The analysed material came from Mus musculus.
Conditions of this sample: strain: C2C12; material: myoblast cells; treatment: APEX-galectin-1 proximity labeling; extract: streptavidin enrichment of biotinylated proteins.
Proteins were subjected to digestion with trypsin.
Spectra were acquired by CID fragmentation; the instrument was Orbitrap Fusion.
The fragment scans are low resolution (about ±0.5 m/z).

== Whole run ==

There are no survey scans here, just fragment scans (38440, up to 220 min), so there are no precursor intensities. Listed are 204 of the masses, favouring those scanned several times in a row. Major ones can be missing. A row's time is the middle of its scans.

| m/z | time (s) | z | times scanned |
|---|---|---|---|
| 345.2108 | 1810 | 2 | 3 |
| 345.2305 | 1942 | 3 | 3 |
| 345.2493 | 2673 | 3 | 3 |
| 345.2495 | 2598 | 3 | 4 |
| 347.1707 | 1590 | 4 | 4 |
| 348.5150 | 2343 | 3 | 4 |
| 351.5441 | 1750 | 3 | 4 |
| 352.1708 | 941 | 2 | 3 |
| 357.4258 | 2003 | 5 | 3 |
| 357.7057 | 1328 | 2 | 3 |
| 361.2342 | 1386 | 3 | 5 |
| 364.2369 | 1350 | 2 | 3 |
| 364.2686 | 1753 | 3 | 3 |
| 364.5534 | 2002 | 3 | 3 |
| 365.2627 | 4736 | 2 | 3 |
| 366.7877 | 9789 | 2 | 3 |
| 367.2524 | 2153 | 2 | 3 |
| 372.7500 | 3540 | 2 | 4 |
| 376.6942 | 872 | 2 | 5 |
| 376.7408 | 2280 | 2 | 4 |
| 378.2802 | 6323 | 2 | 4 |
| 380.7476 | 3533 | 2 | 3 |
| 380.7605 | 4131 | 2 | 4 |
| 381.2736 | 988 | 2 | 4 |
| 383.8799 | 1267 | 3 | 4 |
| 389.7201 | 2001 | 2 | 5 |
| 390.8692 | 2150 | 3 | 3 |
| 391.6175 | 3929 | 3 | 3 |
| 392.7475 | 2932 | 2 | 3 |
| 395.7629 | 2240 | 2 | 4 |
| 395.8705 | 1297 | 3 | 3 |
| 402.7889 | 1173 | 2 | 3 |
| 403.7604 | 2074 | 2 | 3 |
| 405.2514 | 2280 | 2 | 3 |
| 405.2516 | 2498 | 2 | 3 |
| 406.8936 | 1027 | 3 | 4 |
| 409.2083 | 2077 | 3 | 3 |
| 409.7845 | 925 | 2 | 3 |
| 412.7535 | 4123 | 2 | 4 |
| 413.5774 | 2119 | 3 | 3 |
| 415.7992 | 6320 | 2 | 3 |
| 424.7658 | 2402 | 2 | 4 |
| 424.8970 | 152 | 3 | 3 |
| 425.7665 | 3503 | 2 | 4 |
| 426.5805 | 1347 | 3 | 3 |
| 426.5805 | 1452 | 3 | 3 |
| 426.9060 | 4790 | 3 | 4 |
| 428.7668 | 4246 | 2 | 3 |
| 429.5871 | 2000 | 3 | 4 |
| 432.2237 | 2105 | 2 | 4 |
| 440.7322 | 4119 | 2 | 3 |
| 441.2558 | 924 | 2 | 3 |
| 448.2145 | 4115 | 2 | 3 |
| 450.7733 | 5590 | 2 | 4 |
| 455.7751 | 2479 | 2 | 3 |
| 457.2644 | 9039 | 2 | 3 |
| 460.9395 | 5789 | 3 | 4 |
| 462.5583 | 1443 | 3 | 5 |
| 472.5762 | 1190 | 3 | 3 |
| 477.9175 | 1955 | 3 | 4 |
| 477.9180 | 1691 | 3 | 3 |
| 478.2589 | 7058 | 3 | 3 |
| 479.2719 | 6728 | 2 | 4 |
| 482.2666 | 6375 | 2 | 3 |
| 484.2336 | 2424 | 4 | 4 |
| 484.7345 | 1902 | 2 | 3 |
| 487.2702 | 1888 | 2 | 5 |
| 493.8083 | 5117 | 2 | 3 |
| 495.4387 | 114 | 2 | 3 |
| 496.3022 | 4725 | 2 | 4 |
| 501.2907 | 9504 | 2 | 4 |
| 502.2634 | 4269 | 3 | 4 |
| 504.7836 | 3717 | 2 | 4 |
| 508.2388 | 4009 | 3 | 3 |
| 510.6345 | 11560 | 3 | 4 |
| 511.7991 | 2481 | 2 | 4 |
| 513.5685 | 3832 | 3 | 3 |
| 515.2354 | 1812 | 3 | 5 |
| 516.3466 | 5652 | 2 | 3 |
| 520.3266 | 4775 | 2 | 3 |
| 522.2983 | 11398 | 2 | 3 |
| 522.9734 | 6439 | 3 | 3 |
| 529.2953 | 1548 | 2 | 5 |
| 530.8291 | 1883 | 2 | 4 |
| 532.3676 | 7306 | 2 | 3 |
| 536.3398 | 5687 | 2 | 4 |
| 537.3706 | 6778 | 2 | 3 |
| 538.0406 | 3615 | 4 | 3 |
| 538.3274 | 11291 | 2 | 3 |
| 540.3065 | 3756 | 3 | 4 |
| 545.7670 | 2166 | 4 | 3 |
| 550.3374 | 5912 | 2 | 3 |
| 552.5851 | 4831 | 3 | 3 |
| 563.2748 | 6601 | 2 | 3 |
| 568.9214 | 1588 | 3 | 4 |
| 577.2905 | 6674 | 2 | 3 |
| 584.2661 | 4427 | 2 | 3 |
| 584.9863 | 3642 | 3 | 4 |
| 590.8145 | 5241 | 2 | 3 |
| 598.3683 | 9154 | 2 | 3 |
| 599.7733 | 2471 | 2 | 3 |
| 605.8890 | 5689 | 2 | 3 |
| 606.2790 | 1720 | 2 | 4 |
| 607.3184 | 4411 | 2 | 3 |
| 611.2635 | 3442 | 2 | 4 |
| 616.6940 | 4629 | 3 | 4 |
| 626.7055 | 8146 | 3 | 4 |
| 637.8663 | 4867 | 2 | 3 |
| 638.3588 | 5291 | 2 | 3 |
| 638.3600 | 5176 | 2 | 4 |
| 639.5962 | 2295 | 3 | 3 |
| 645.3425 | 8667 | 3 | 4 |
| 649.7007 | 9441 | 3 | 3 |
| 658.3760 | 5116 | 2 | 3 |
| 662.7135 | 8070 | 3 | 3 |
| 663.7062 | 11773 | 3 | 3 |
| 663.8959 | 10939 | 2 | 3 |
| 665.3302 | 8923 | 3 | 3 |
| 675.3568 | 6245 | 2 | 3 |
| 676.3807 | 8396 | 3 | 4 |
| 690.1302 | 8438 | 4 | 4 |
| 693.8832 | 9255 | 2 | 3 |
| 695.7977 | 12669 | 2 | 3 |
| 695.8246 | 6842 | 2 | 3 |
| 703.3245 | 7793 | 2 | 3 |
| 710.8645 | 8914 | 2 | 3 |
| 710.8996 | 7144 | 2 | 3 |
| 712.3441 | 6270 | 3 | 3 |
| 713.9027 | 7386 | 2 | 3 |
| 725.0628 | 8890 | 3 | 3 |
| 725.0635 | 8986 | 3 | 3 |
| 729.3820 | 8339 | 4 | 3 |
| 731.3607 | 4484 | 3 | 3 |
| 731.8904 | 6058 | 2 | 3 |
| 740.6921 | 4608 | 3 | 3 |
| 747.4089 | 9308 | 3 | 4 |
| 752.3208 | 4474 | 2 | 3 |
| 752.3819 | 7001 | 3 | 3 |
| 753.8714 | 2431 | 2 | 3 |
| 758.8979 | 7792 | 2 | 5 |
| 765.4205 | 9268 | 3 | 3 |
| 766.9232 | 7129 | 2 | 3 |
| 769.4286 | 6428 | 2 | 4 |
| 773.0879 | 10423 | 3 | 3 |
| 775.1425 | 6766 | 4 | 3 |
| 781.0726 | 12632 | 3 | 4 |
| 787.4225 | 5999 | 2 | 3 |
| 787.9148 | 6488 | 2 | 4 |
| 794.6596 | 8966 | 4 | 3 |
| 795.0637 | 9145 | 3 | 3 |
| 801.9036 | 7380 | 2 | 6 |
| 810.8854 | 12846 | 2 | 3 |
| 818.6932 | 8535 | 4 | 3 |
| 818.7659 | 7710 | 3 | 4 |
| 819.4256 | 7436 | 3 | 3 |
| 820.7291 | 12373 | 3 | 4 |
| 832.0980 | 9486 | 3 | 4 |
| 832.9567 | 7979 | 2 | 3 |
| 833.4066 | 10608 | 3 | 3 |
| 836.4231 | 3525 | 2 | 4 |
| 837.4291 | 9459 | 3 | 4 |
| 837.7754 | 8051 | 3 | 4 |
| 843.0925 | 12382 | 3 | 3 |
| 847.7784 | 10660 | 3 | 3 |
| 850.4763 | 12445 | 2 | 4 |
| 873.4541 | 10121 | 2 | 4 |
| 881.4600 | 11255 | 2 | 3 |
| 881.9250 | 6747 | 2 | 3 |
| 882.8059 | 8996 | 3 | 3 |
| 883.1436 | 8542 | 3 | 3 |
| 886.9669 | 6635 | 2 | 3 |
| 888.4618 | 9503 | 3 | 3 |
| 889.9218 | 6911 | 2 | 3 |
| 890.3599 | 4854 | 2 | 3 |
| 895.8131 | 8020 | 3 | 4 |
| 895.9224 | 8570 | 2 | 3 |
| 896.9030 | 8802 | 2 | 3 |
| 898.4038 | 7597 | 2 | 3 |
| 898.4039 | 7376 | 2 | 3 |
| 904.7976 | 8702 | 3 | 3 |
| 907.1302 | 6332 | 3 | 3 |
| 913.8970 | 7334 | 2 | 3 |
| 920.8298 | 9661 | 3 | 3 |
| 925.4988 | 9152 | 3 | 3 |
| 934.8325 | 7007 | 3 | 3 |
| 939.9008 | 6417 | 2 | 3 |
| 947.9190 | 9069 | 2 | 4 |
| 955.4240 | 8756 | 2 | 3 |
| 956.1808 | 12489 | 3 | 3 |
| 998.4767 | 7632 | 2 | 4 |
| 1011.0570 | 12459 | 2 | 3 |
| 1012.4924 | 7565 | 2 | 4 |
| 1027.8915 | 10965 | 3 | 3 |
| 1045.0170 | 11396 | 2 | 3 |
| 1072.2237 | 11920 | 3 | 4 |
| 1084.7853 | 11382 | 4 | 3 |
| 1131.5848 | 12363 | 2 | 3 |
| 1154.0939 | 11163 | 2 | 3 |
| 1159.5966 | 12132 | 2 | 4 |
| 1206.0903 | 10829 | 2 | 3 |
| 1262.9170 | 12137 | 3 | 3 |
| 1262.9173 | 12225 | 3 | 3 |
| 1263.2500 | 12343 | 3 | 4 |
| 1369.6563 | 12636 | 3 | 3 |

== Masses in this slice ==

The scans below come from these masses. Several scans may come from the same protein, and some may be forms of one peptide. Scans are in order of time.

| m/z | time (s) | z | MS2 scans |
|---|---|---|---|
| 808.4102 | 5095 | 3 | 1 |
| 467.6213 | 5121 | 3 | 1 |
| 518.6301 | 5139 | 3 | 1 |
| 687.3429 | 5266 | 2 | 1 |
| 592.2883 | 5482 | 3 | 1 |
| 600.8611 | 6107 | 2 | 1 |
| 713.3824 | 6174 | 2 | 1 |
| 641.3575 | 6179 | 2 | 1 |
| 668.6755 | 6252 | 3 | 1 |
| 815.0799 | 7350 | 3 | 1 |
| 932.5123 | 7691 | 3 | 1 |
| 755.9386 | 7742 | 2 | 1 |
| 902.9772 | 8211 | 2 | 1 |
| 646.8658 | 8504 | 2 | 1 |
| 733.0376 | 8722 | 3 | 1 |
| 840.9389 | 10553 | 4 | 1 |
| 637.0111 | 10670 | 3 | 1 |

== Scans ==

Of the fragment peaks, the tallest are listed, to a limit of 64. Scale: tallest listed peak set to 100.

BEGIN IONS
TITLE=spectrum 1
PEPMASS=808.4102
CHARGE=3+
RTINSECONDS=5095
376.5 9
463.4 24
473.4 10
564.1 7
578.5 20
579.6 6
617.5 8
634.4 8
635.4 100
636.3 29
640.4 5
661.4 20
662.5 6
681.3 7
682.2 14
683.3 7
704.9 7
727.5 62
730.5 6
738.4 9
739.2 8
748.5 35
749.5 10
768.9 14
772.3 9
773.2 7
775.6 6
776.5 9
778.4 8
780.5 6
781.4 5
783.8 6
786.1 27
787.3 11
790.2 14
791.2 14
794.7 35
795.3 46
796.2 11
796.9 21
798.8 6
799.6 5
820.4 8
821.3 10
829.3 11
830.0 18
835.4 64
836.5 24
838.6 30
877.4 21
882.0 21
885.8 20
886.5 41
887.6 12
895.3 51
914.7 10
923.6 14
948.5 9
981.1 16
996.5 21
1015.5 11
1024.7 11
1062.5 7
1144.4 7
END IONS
Annotated peaks: 463.4 y(2), 578.5 y(3), 579.6 y(3) isotope, 635.4 y(4), 636.3 y(4) isotope, 640.4 y(10)++, 661.4 b(4), 662.5 b(4) isotope, 681.3 b(10)++, 704.9 y(11)++, 738.4 b(11)++, 748.5 y(5), 749.5 y(5) isotope, 768.9 y(12)++, 786.1 b(12)-H2O++, 795.3 b(12)++, 835.4 y(6), 836.5 y(6) isotope, 838.6 b(13)++, 882.0 y(14)++, 895.3 b(14)++, 914.7 b(15)-H2O++, 923.6 b(15)++, 948.5 y(7), 981.1 b(16)++, 1015.5 b(7) or b(17)-H2O++, 1024.7 b(17)++, 1062.5 y(8)
Candidate: TSK(+229.16)DPEQEGC(+57.02)NLSLGDSK(+229.16)
Probability correct: 0.99
Close rivals: nothing close
Protein: Endothelial lipase (Lipg, Q9WVG5)

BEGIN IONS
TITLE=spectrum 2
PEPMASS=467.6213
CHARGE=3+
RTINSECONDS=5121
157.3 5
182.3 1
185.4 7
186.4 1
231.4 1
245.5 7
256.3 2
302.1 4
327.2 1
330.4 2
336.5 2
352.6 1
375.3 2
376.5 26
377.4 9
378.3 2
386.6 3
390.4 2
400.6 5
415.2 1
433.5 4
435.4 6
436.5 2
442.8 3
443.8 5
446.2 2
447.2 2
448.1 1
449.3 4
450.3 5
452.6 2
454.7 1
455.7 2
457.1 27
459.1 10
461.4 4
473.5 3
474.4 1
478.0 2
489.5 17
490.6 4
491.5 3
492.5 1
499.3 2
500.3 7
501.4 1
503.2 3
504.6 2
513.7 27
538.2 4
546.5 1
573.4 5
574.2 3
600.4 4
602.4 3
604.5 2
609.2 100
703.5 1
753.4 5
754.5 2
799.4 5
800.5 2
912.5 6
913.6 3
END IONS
Annotated peaks: 157.3 a(2), 185.4 b(2), 376.5 y(1), 377.4 y(1) isotope, 457.1 b(9)++, 489.5 y(2), 490.6 y(2) isotope, 513.7 b(10)++, 538.2 y(7)++, 573.4 y(8)++, 602.4 y(3), 609.2 y(9)++, 799.4 b(8), 800.5 b(8) isotope, 912.5 b(9), 913.6 b(9) isotope
Candidate: AIAAAHTYLLK(+229.16)
Probability correct: 0.98
Close rivals: nothing close
Protein: Cartilage-associated protein (Crtap, Q9CYD3)

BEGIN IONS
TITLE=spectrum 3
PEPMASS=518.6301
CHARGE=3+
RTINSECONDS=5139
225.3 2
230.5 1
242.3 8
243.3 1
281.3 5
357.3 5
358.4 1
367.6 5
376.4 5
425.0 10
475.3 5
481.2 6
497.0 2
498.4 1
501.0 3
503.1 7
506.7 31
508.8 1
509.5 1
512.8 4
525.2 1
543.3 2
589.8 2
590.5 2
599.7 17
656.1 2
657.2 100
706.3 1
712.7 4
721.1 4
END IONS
Annotated peaks: 225.3 b(2)-NH3, 242.3 b(2), 357.3 b(3), 367.6 y(2)++, 376.4 y(1), 425.0 y(3)++, 506.7 y(4)++, 512.8 p-H2O+++, 543.3 b(4), 599.7 y(5)++, 657.2 y(6)++, 721.1 y(7)++
Candidate: IQDWYDK(+229.16)K(+229.16)
Probability correct: 0.99
Close rivals: nothing close
Protein: Keratin, type I cytoskeletal 9 (KRT9, P35527, Homo sapiens) (or a close relative), a common contaminant

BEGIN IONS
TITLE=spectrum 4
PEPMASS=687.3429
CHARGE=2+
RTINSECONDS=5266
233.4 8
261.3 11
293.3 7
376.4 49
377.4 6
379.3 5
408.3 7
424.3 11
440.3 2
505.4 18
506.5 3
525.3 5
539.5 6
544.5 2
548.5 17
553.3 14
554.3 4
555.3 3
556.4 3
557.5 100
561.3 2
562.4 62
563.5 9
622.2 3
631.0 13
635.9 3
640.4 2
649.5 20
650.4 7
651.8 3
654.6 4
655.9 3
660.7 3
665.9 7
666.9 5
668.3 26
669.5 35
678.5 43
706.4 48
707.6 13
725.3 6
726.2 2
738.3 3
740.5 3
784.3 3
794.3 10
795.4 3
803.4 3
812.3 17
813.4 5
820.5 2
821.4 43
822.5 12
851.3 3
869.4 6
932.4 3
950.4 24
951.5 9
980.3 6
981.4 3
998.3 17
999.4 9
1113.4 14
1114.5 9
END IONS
Annotated peaks: 261.3 b(2), 376.4 y(1), 377.4 y(1) isotope, 424.3 b(3), 505.4 y(2), 506.5 y(2) isotope, 525.3 a(4), 544.5 y(3)-H2O, 548.5 y(8)-H2O++, 553.3 b(4), 554.3 b(4) isotope, 557.5 y(8)++, 562.4 y(3), 563.5 y(3) isotope, 631.0 y(9)++, 640.4 a(5), 649.5 y(4), 668.3 b(5), 678.5 p-H2O++, 706.4 y(5), 707.6 y(5) isotope, 725.3 b(6), 726.2 b(6) isotope, 794.3 b(7)-H2O, 795.4 b(7)-H2O isotope, 803.4 y(6)-H2O, 812.3 b(7), 813.4 b(7) isotope, 821.4 y(6), 822.5 y(6) isotope, 851.3 b(8)-H2O, 869.4 b(8), 950.4 y(7), 951.5 y(7) isotope, 998.3 b(9), 999.4 b(9) isotope, 1113.4 y(8), 1114.5 y(8) isotope
Candidate: LFYEDGSGEK(+229.16)
Probability correct: 0.99
Close rivals: nothing close
Protein: Plexin-B2 (Plxnb2, B2RXS4)

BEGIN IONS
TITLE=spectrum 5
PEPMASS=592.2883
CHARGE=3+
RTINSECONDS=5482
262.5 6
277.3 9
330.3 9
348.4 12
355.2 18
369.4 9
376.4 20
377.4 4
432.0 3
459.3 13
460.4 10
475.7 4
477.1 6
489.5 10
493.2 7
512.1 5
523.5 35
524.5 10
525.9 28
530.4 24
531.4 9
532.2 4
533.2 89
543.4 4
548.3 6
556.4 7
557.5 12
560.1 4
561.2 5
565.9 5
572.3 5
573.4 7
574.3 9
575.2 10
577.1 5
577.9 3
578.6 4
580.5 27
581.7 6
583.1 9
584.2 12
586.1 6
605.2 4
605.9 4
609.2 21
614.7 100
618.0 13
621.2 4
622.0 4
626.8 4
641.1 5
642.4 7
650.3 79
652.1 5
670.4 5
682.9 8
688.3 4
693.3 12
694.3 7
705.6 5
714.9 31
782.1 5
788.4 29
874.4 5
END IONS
Annotated peaks: 330.3 b(3)-H2O, 348.4 b(3), 376.4 y(1), 377.4 y(1) isotope, 459.3 b(4)-H2O, 489.5 y(6)++, 523.5 y(2), 524.5 y(2) isotope, 525.9 b(9)++ or y(11)+++, 530.4 b(5)-H2O, 531.4 b(5)-H2O isotope, 533.2 y(7)++, 548.3 b(5), 614.7 y(8)++, 618.0 b(11)-H2O++, 650.3 y(9)++, 788.4 y(11)++
Candidate: EAFEAYSDHTTFK(+229.16)
Probability correct: 0.99
Close rivals: nothing close
Protein: Plexin-B2 (Plxnb2, B2RXS4)

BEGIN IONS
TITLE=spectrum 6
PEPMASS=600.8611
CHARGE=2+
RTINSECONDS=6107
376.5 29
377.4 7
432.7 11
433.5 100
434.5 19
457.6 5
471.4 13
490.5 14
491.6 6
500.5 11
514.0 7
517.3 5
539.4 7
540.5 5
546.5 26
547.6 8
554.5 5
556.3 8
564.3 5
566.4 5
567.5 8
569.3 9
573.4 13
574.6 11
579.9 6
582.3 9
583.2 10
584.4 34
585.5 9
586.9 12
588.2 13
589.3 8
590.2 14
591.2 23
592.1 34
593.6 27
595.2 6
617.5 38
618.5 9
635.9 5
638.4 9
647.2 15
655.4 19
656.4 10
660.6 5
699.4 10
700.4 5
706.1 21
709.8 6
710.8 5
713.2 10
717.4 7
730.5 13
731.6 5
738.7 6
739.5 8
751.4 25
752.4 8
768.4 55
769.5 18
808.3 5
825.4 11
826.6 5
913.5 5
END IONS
Annotated peaks: 433.5 y(3), 434.5 y(3) isotope, 471.4 b(2), 546.5 y(4), 547.6 y(4) isotope, 566.4 b(3)-H2O, 567.5 b(3)-NH3, 584.4 b(3), 585.5 b(3) isotope, 592.1 p-H2O++, 617.5 y(5), 618.5 y(5) isotope, 638.4 b(4)-NH3, 655.4 b(4), 656.4 b(4) isotope, 730.5 y(6), 731.6 y(6) isotope, 768.4 b(5), 769.5 b(5) isotope
Candidate: (+229.16)-LQLALEER
Probability correct: 0.80
Close rivals: nothing close
Protein: Mirror-image polydactyly gene 1 protein (Mipol1, Q8BXL3), if the peptide is right

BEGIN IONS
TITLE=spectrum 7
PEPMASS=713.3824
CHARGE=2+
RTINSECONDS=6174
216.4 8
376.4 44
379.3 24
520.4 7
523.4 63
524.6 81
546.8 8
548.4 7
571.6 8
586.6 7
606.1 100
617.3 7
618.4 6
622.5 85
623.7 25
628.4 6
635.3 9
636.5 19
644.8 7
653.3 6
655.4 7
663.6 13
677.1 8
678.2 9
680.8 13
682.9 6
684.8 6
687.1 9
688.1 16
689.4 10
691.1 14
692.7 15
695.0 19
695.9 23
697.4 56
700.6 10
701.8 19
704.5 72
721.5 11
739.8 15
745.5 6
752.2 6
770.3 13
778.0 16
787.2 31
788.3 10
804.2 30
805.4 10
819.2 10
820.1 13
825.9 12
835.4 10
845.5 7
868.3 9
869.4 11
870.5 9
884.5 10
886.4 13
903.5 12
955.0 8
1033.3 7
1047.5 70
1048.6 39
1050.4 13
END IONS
Annotated peaks: none
Candidate: no confident match

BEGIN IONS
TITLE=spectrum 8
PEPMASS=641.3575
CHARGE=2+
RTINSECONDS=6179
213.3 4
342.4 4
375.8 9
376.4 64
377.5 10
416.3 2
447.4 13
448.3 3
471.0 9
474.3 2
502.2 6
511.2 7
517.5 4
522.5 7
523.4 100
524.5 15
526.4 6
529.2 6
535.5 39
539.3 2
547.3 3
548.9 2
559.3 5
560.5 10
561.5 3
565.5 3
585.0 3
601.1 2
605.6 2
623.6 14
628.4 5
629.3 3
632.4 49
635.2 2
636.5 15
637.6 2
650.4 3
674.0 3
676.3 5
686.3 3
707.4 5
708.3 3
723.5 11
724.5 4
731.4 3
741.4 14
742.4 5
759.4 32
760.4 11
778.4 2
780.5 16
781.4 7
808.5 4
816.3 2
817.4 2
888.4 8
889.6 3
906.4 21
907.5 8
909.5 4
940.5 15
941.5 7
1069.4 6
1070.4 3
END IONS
Annotated peaks: 213.3 b(2), 342.4 b(3), 376.4 y(1), 377.5 y(1) isotope, 471.0 y(6)++, 502.2 b(4), 523.4 y(2), 524.5 y(2) isotope, 535.5 y(7)++, 559.3 b(5), 628.4 b(6)-H2O, 632.4 p-H2O++, 636.5 y(3), 637.6 y(3) isotope, 723.5 y(4), 724.5 y(4) isotope, 741.4 b(7)-H2O, 742.4 b(7)-H2O isotope, 759.4 b(7), 760.4 b(7) isotope, 780.5 y(5), 781.4 y(5) isotope, 888.4 b(8)-H2O, 889.6 b(8)-H2O isotope, 906.4 b(8), 907.5 b(8) isotope, 940.5 y(6), 941.5 y(6) isotope
Candidate: LVEC(+57.02)GSLFK(+229.16)
Probability correct: 0.99
Close rivals: nothing close
Protein: Plexin-B2 (Plxnb2, B2RXS4)

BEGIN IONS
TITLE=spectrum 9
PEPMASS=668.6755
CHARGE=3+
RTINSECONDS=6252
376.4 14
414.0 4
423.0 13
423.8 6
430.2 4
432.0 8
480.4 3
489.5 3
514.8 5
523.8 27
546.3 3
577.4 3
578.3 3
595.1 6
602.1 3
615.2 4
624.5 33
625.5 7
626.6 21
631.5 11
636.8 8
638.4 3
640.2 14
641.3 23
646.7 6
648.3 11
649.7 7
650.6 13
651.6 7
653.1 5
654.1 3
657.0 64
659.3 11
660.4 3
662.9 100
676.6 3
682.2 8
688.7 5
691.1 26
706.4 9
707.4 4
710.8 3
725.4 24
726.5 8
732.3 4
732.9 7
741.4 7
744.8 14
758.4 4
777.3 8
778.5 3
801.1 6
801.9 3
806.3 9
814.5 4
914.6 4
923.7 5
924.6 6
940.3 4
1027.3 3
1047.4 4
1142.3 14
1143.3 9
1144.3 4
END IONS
Relative to scan 5, the neutral mass is about 229.16 Da heavier. Recurring here: that scan's y(1) and y(6)++. Moved by the same mass: scan 5's b(3) to 577.4, b(5) to 777.3.
Annotated peaks: 376.4 y(1), 430.2 b(2), 489.5 y(6)++, 523.8 y(7)-H2O++, 577.4 b(3), 624.5 y(3), 625.5 y(3) isotope, 631.5 b(9)-H2O++, 640.2 b(9)++, 641.3 y(9)-NH3++ or y(9)-H2O++, 662.9 p-H2O+++, 691.1 b(10)++, 706.4 b(4), 725.4 y(4), 726.5 y(4) isotope, 741.4 b(11)++, 777.3 b(5), 778.5 b(5) isotope, 940.3 b(6), 1142.3 b(8), 1143.3 b(8) isotope
Candidate: (+229.16)-EAFEAYSDHTTFK(+229.16)
Probability correct: 0.99
Close rivals: nothing close
Protein: Plexin-B2 (Plxnb2, B2RXS4)

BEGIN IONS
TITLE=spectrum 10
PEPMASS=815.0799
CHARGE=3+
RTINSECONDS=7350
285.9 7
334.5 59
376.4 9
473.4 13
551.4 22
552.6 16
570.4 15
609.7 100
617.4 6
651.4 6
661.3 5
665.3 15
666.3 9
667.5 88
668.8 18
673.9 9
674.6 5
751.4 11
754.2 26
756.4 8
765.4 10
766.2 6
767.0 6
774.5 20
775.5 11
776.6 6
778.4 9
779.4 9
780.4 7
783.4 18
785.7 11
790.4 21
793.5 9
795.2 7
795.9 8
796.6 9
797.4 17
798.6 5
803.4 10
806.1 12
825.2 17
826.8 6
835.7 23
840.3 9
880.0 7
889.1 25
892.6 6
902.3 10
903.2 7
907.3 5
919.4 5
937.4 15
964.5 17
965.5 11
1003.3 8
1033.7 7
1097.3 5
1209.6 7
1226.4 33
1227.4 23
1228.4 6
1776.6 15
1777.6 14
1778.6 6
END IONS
Annotated peaks: 285.9 y(3)++, 334.5 y(4)++, 376.4 y(1), 473.4 y(2), 570.4 y(3), 609.7 y(9)++, 661.3 b(6), 667.5 y(4), 673.9 y(10)++, 754.2 y(11)++, 756.4 b(7)-H2O, 774.5 b(7), 778.4 y(5)-NH3, 825.2 b(14)++, 835.7 y(12)++, 880.0 b(15)-H2O++, 889.1 b(15)++, 919.4 b(8)-H2O, 937.4 b(8) or b(16)++, 1097.3 b(9), 1226.4 b(10), 1227.4 b(10) isotope, 1776.6 b(15), 1777.6 b(15) isotope
Candidate: TLTETDLYC(+57.02)EPPEVQPPPK(+229.16)
Probability correct: 0.99
Close rivals: nothing close
Protein: Plexin-B2 (Plxnb2, B2RXS4)

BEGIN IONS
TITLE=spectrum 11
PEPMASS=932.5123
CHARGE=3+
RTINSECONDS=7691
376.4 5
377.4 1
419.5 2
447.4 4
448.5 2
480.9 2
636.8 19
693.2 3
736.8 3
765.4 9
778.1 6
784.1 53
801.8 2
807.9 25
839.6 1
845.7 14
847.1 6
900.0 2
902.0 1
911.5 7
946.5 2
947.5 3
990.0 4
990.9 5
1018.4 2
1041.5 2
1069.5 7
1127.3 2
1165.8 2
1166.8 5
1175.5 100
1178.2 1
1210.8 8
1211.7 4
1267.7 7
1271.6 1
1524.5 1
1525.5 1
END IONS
Annotated peaks: 447.4 b(4), 448.5 b(4) isotope, 636.8 y(7)++, 693.2 y(8)++, 736.8 y(9)++, 765.4 y(10)++, 784.1 y(18)+++, 807.9 y(19)+++, 911.5 y(12)++, 946.5 y(13)++, 947.5 a(10), 1069.5 y(16)++, 1175.5 y(18)++, 1267.7 b(12)
Candidate: VYLAPDGTSAEYGSIPVDINK(+229.16)K(+229.16)
Probability correct: 0.99
Close rivals: nothing close
Protein: Plexin-B2 (Plxnb2, B2RXS4)

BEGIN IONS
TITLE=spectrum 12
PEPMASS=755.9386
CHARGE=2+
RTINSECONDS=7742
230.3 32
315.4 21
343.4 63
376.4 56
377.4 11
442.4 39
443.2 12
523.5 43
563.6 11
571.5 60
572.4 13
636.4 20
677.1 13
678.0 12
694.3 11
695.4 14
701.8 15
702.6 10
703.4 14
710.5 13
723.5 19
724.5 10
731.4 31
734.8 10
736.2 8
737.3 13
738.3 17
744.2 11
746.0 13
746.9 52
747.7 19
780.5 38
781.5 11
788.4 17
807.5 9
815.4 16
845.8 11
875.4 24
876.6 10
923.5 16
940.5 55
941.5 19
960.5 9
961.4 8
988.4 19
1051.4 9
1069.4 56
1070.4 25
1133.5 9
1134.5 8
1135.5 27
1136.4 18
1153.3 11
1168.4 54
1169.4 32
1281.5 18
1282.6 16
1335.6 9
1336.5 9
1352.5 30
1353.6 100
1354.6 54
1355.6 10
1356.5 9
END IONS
Relative to scan 8, the neutral mass is about 229.16 Da heavier. Shared peaks include that scan's y(1), y(2), y(3), y(4), y(5) and y(6). Shifted by that mass: that scan's b(2) to 442.4, b(3) to 571.5, b(4) to 731.4, b(5) to 788.4, b(7) to 988.4.
Annotated peaks: 315.4 a(1), 343.4 b(1), 376.4 y(1), 377.4 y(1) isotope, 442.4 b(2), 443.2 b(2) isotope, 523.5 y(2), 571.5 b(3), 572.4 b(3) isotope, 636.4 y(3), 723.5 y(4), 724.5 y(4) isotope, 731.4 b(4), 746.9 p-H2O++, 780.5 y(5), 781.5 y(5) isotope, 788.4 b(5), 875.4 b(6), 923.5 y(6)-NH3, 940.5 y(6), 941.5 y(6) isotope, 988.4 b(7), 1069.4 y(7), 1070.4 y(7) isotope, 1135.5 b(8), 1136.4 b(8) isotope, 1168.4 y(8), 1169.4 y(8) isotope
Candidate: (+229.16)-LVEC(+57.02)GSLFK(+229.16)
Probability correct: 0.99
Close rivals: nothing close
Protein: Plexin-B2 (Plxnb2, B2RXS4)

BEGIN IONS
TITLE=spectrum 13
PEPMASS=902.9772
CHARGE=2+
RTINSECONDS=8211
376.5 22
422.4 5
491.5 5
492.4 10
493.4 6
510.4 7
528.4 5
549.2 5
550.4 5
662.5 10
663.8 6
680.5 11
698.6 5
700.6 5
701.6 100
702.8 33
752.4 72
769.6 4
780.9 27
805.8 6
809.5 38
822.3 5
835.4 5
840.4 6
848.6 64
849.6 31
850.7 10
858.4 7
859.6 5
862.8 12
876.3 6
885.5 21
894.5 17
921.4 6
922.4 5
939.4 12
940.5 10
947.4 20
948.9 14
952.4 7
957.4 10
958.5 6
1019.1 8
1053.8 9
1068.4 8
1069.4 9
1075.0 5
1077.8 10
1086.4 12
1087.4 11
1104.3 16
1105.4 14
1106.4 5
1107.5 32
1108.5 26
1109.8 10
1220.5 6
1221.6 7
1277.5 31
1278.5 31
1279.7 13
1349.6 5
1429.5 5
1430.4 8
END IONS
Annotated peaks: 701.6 y(4), 702.8 y(4) isotope, 752.4 y(12)++, 840.4 b(10)-H2O, 848.6 y(5), 849.6 y(5) isotope, 858.4 b(10), 939.4 b(11)-H2O, 947.4 y(6), 957.4 b(11), 958.5 b(11) isotope, 1086.4 b(12)-H2O, 1104.3 b(12), 1105.4 b(12) isotope, 1107.5 y(7), 1108.5 y(7) isotope, 1220.5 y(8), 1277.5 y(9), 1278.5 y(9) isotope, 1429.5 b(15)
Candidate: STGGPGAGLC(+57.02)VFPLDK(+229.16)
Probability correct: 0.99
Close rivals: nothing close
Protein: Plexin-B2 (Plxnb2, B2RXS4)

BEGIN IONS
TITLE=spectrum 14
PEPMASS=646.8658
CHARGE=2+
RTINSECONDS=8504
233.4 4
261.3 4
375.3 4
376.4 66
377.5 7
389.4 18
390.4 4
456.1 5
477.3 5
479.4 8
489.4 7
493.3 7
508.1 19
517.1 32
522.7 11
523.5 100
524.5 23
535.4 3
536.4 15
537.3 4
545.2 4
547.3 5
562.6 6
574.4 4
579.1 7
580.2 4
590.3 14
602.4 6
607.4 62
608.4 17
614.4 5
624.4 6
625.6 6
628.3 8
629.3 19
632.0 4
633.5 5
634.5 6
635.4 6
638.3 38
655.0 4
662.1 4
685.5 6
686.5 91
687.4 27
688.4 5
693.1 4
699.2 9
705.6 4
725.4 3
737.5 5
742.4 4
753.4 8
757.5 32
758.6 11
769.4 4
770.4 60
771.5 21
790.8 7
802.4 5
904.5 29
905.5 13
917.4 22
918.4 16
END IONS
Annotated peaks: 261.3 b(2), 376.4 y(1), 377.5 y(1) isotope, 389.4 b(3), 390.4 b(3) isotope, 517.1 y(6)++, 523.5 y(2), 524.5 y(2) isotope, 536.4 b(4), 537.3 b(4) isotope, 590.3 b(5)-NH3, 607.4 b(5), 608.4 b(5) isotope, 638.3 p-H2O++, 686.5 y(3), 687.4 y(3) isotope, 753.4 b(6)-NH3, 757.5 y(4), 758.6 y(4) isotope, 770.4 b(6), 771.5 b(6) isotope, 904.5 y(5), 905.5 y(5) isotope, 917.4 b(7), 918.4 b(7) isotope
Candidate: FLQFAYFK(+229.16)
Probability correct: 0.99
Close rivals: nothing close
Protein: Cartilage-associated protein (Crtap, Q9CYD3)

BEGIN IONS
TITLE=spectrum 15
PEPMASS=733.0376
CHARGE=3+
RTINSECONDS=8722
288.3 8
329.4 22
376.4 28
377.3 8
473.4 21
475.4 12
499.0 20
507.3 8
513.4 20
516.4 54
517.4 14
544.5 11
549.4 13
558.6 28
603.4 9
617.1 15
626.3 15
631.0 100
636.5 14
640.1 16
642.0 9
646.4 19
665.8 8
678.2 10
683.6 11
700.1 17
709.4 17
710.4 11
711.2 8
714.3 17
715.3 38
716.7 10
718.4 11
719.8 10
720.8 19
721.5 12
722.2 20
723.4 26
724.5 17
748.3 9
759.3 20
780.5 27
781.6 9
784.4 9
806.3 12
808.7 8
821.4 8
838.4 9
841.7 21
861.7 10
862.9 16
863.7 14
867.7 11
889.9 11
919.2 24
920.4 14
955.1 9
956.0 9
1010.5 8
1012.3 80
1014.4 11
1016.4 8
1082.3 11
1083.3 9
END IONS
Annotated peaks: 288.3 y(2), 329.4 b(1), 513.4 b(3), 516.4 y(4), 517.4 y(4) isotope, 558.6 b(9)++, 631.0 b(10)-H2O++, 640.1 b(10)++, 665.8 y(10)++, 709.4 y(11)++, 719.8 b(11)++, 759.3 y(6), 780.5 b(6), 781.6 b(6) isotope, 784.4 b(12)++, 841.7 b(13)++, 867.7 b(7), 889.9 b(14)++, 1012.3 b(16)++, 1082.3 y(8), 1083.3 y(8) isotope
Candidate: (+229.16)-VPSPGISFTYC(+57.02)ENPMIR
Probability correct: 0.99
Close rivals: nothing close
Protein: Plexin-B2 (Plxnb2, B2RXS4)

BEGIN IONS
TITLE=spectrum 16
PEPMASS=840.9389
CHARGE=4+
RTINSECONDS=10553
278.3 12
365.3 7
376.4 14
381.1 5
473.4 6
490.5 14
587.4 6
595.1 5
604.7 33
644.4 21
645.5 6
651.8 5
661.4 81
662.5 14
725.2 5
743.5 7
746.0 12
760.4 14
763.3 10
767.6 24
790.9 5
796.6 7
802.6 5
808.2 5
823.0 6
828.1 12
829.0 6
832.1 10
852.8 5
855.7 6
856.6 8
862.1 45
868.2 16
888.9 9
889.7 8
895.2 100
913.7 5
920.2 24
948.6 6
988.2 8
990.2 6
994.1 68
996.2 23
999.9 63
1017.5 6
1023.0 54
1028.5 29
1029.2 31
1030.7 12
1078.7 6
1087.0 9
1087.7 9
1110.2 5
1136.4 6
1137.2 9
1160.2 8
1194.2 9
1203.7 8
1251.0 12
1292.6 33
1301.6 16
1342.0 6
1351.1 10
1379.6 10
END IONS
Annotated peaks: 278.3 b(2), 365.3 b(3), 376.4 y(1), 381.1 y(5)++, 473.4 y(2)-NH3, 490.5 y(2), 587.4 y(3)-NH3, 595.1 y(9)++, 604.7 y(3), 644.4 y(4)-NH3, 645.5 y(4)-NH3 isotope, 661.4 y(4), 662.5 y(4) isotope, 760.4 y(5), 999.9 y(22)+++, 1030.7 b(15)++, 1087.0 b(16)++, 1194.2 b(18)++, 1203.7 a(10), 1251.0 b(19)++, 1301.6 b(20)++, 1342.0 b(21)-H2O++, 1351.1 b(21)++, 1379.6 b(22)++
Candidate: NYSPYYNTIDDLK(+229.16)DQIVDLTVGNNK(+229.16)
Probability correct: 0.99
Close rivals: nothing close
Protein: Keratin, type I cytoskeletal 9 (KRT9, P35527, Homo sapiens) (or a close relative), a common contaminant

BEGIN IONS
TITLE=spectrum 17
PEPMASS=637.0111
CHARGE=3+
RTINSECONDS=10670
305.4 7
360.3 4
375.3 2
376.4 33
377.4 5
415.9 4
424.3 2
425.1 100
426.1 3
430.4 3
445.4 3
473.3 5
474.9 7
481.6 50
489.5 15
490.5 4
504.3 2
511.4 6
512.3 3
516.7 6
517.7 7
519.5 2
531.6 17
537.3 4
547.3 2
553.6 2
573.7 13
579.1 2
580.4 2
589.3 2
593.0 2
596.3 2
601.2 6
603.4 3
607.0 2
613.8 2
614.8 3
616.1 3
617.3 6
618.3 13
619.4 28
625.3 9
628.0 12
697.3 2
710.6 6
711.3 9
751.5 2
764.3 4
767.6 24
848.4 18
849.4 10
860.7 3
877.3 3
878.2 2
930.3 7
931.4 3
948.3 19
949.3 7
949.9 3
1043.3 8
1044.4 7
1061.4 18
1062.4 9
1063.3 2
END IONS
Annotated peaks: 376.4 y(1) or y(4)++, 425.1 y(5)++, 481.6 y(6)++, 489.5 y(2), 490.5 y(2) isotope, 516.7 y(7)++, 531.6 b(10)++, 573.7 y(8)++, 618.3 y(3)-H2O, 619.4 y(3)-NH3, 711.3 b(13)++, 764.3 b(7), 767.6 b(14)++, 848.4 y(5), 849.4 y(5) isotope, 877.3 b(8), 878.2 b(8) isotope, 948.3 b(9), 949.3 b(9) isotope, 1061.4 b(10), 1062.4 b(10) isotope
Candidate: TSISDMELALPDFLK(+229.16)
Probability correct: 0.99
Close rivals: nothing close
Protein: Cartilage-associated protein (Crtap, Q9CYD3)

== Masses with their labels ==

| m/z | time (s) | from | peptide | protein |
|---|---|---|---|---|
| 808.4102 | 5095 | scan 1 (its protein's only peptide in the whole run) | TSK(+229.16)DPEQEGC(+57.02)NLSLGDSK(+229.16) | Lipg (rests on one peptide) |
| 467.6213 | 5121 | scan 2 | AIAAAHTYLLK(+229.16) | Crtap |
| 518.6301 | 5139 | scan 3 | IQDWYDK(+229.16)K(+229.16) | KRT9 of Homo sapiens (or a close relative), a contaminant |
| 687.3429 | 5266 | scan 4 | LFYEDGSGEK(+229.16) | Plxnb2 |
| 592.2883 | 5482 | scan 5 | EAFEAYSDHTTFK(+229.16) | Plxnb2 |
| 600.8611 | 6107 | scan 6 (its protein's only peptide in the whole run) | (+229.16)-LQLALEER (uncertain) | Mipol1, if the peptide is right (rests on one peptide) |
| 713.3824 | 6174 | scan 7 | no label | - |
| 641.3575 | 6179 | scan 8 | LVEC(+57.02)GSLFK(+229.16) | Plxnb2 |
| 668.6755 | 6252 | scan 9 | (+229.16)-EAFEAYSDHTTFK(+229.16) | Plxnb2 |
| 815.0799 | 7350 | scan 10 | TLTETDLYC(+57.02)EPPEVQPPPK(+229.16) | Plxnb2 |
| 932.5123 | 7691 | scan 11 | VYLAPDGTSAEYGSIPVDINK(+229.16)K(+229.16) | Plxnb2 |
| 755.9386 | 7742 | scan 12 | (+229.16)-LVEC(+57.02)GSLFK(+229.16) | Plxnb2 |
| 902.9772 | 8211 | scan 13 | STGGPGAGLC(+57.02)VFPLDK(+229.16) | Plxnb2 |
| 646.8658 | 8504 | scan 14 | FLQFAYFK(+229.16) | Crtap |
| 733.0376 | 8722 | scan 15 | (+229.16)-VPSPGISFTYC(+57.02)ENPMIR | Plxnb2 |
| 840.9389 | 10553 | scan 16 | NYSPYYNTIDDLK(+229.16)DQIVDLTVGNNK(+229.16) | KRT9 of Homo sapiens (or a close relative), a contaminant |
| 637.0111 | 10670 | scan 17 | TSISDMELALPDFLK(+229.16) | Crtap |

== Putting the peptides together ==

- Scans 2, 14 and 17: 3 peptides of Cartilage-associated protein (Crtap, Q9CYD3). These scans cover residues 149-156, 163-173 and 223-237 of its 400 residues.
- Scans 3 and 16: 2 peptides of Keratin, type I cytoskeletal 9 (KRT9, P35527, Homo sapiens), a common contaminant. These scans cover residues 185-192 and 200-224 of its 623 residues.
- Scans 4, 5, 8, 9, 10, 11, 12, 13 and 15: 7 peptides of Plexin-B2 (Plxnb2, B2RXS4). These scans cover residues 109-117, 132-141, 195-207, 304-319, 420-441, 973-989 and 1145-1163 of its 1842 residues.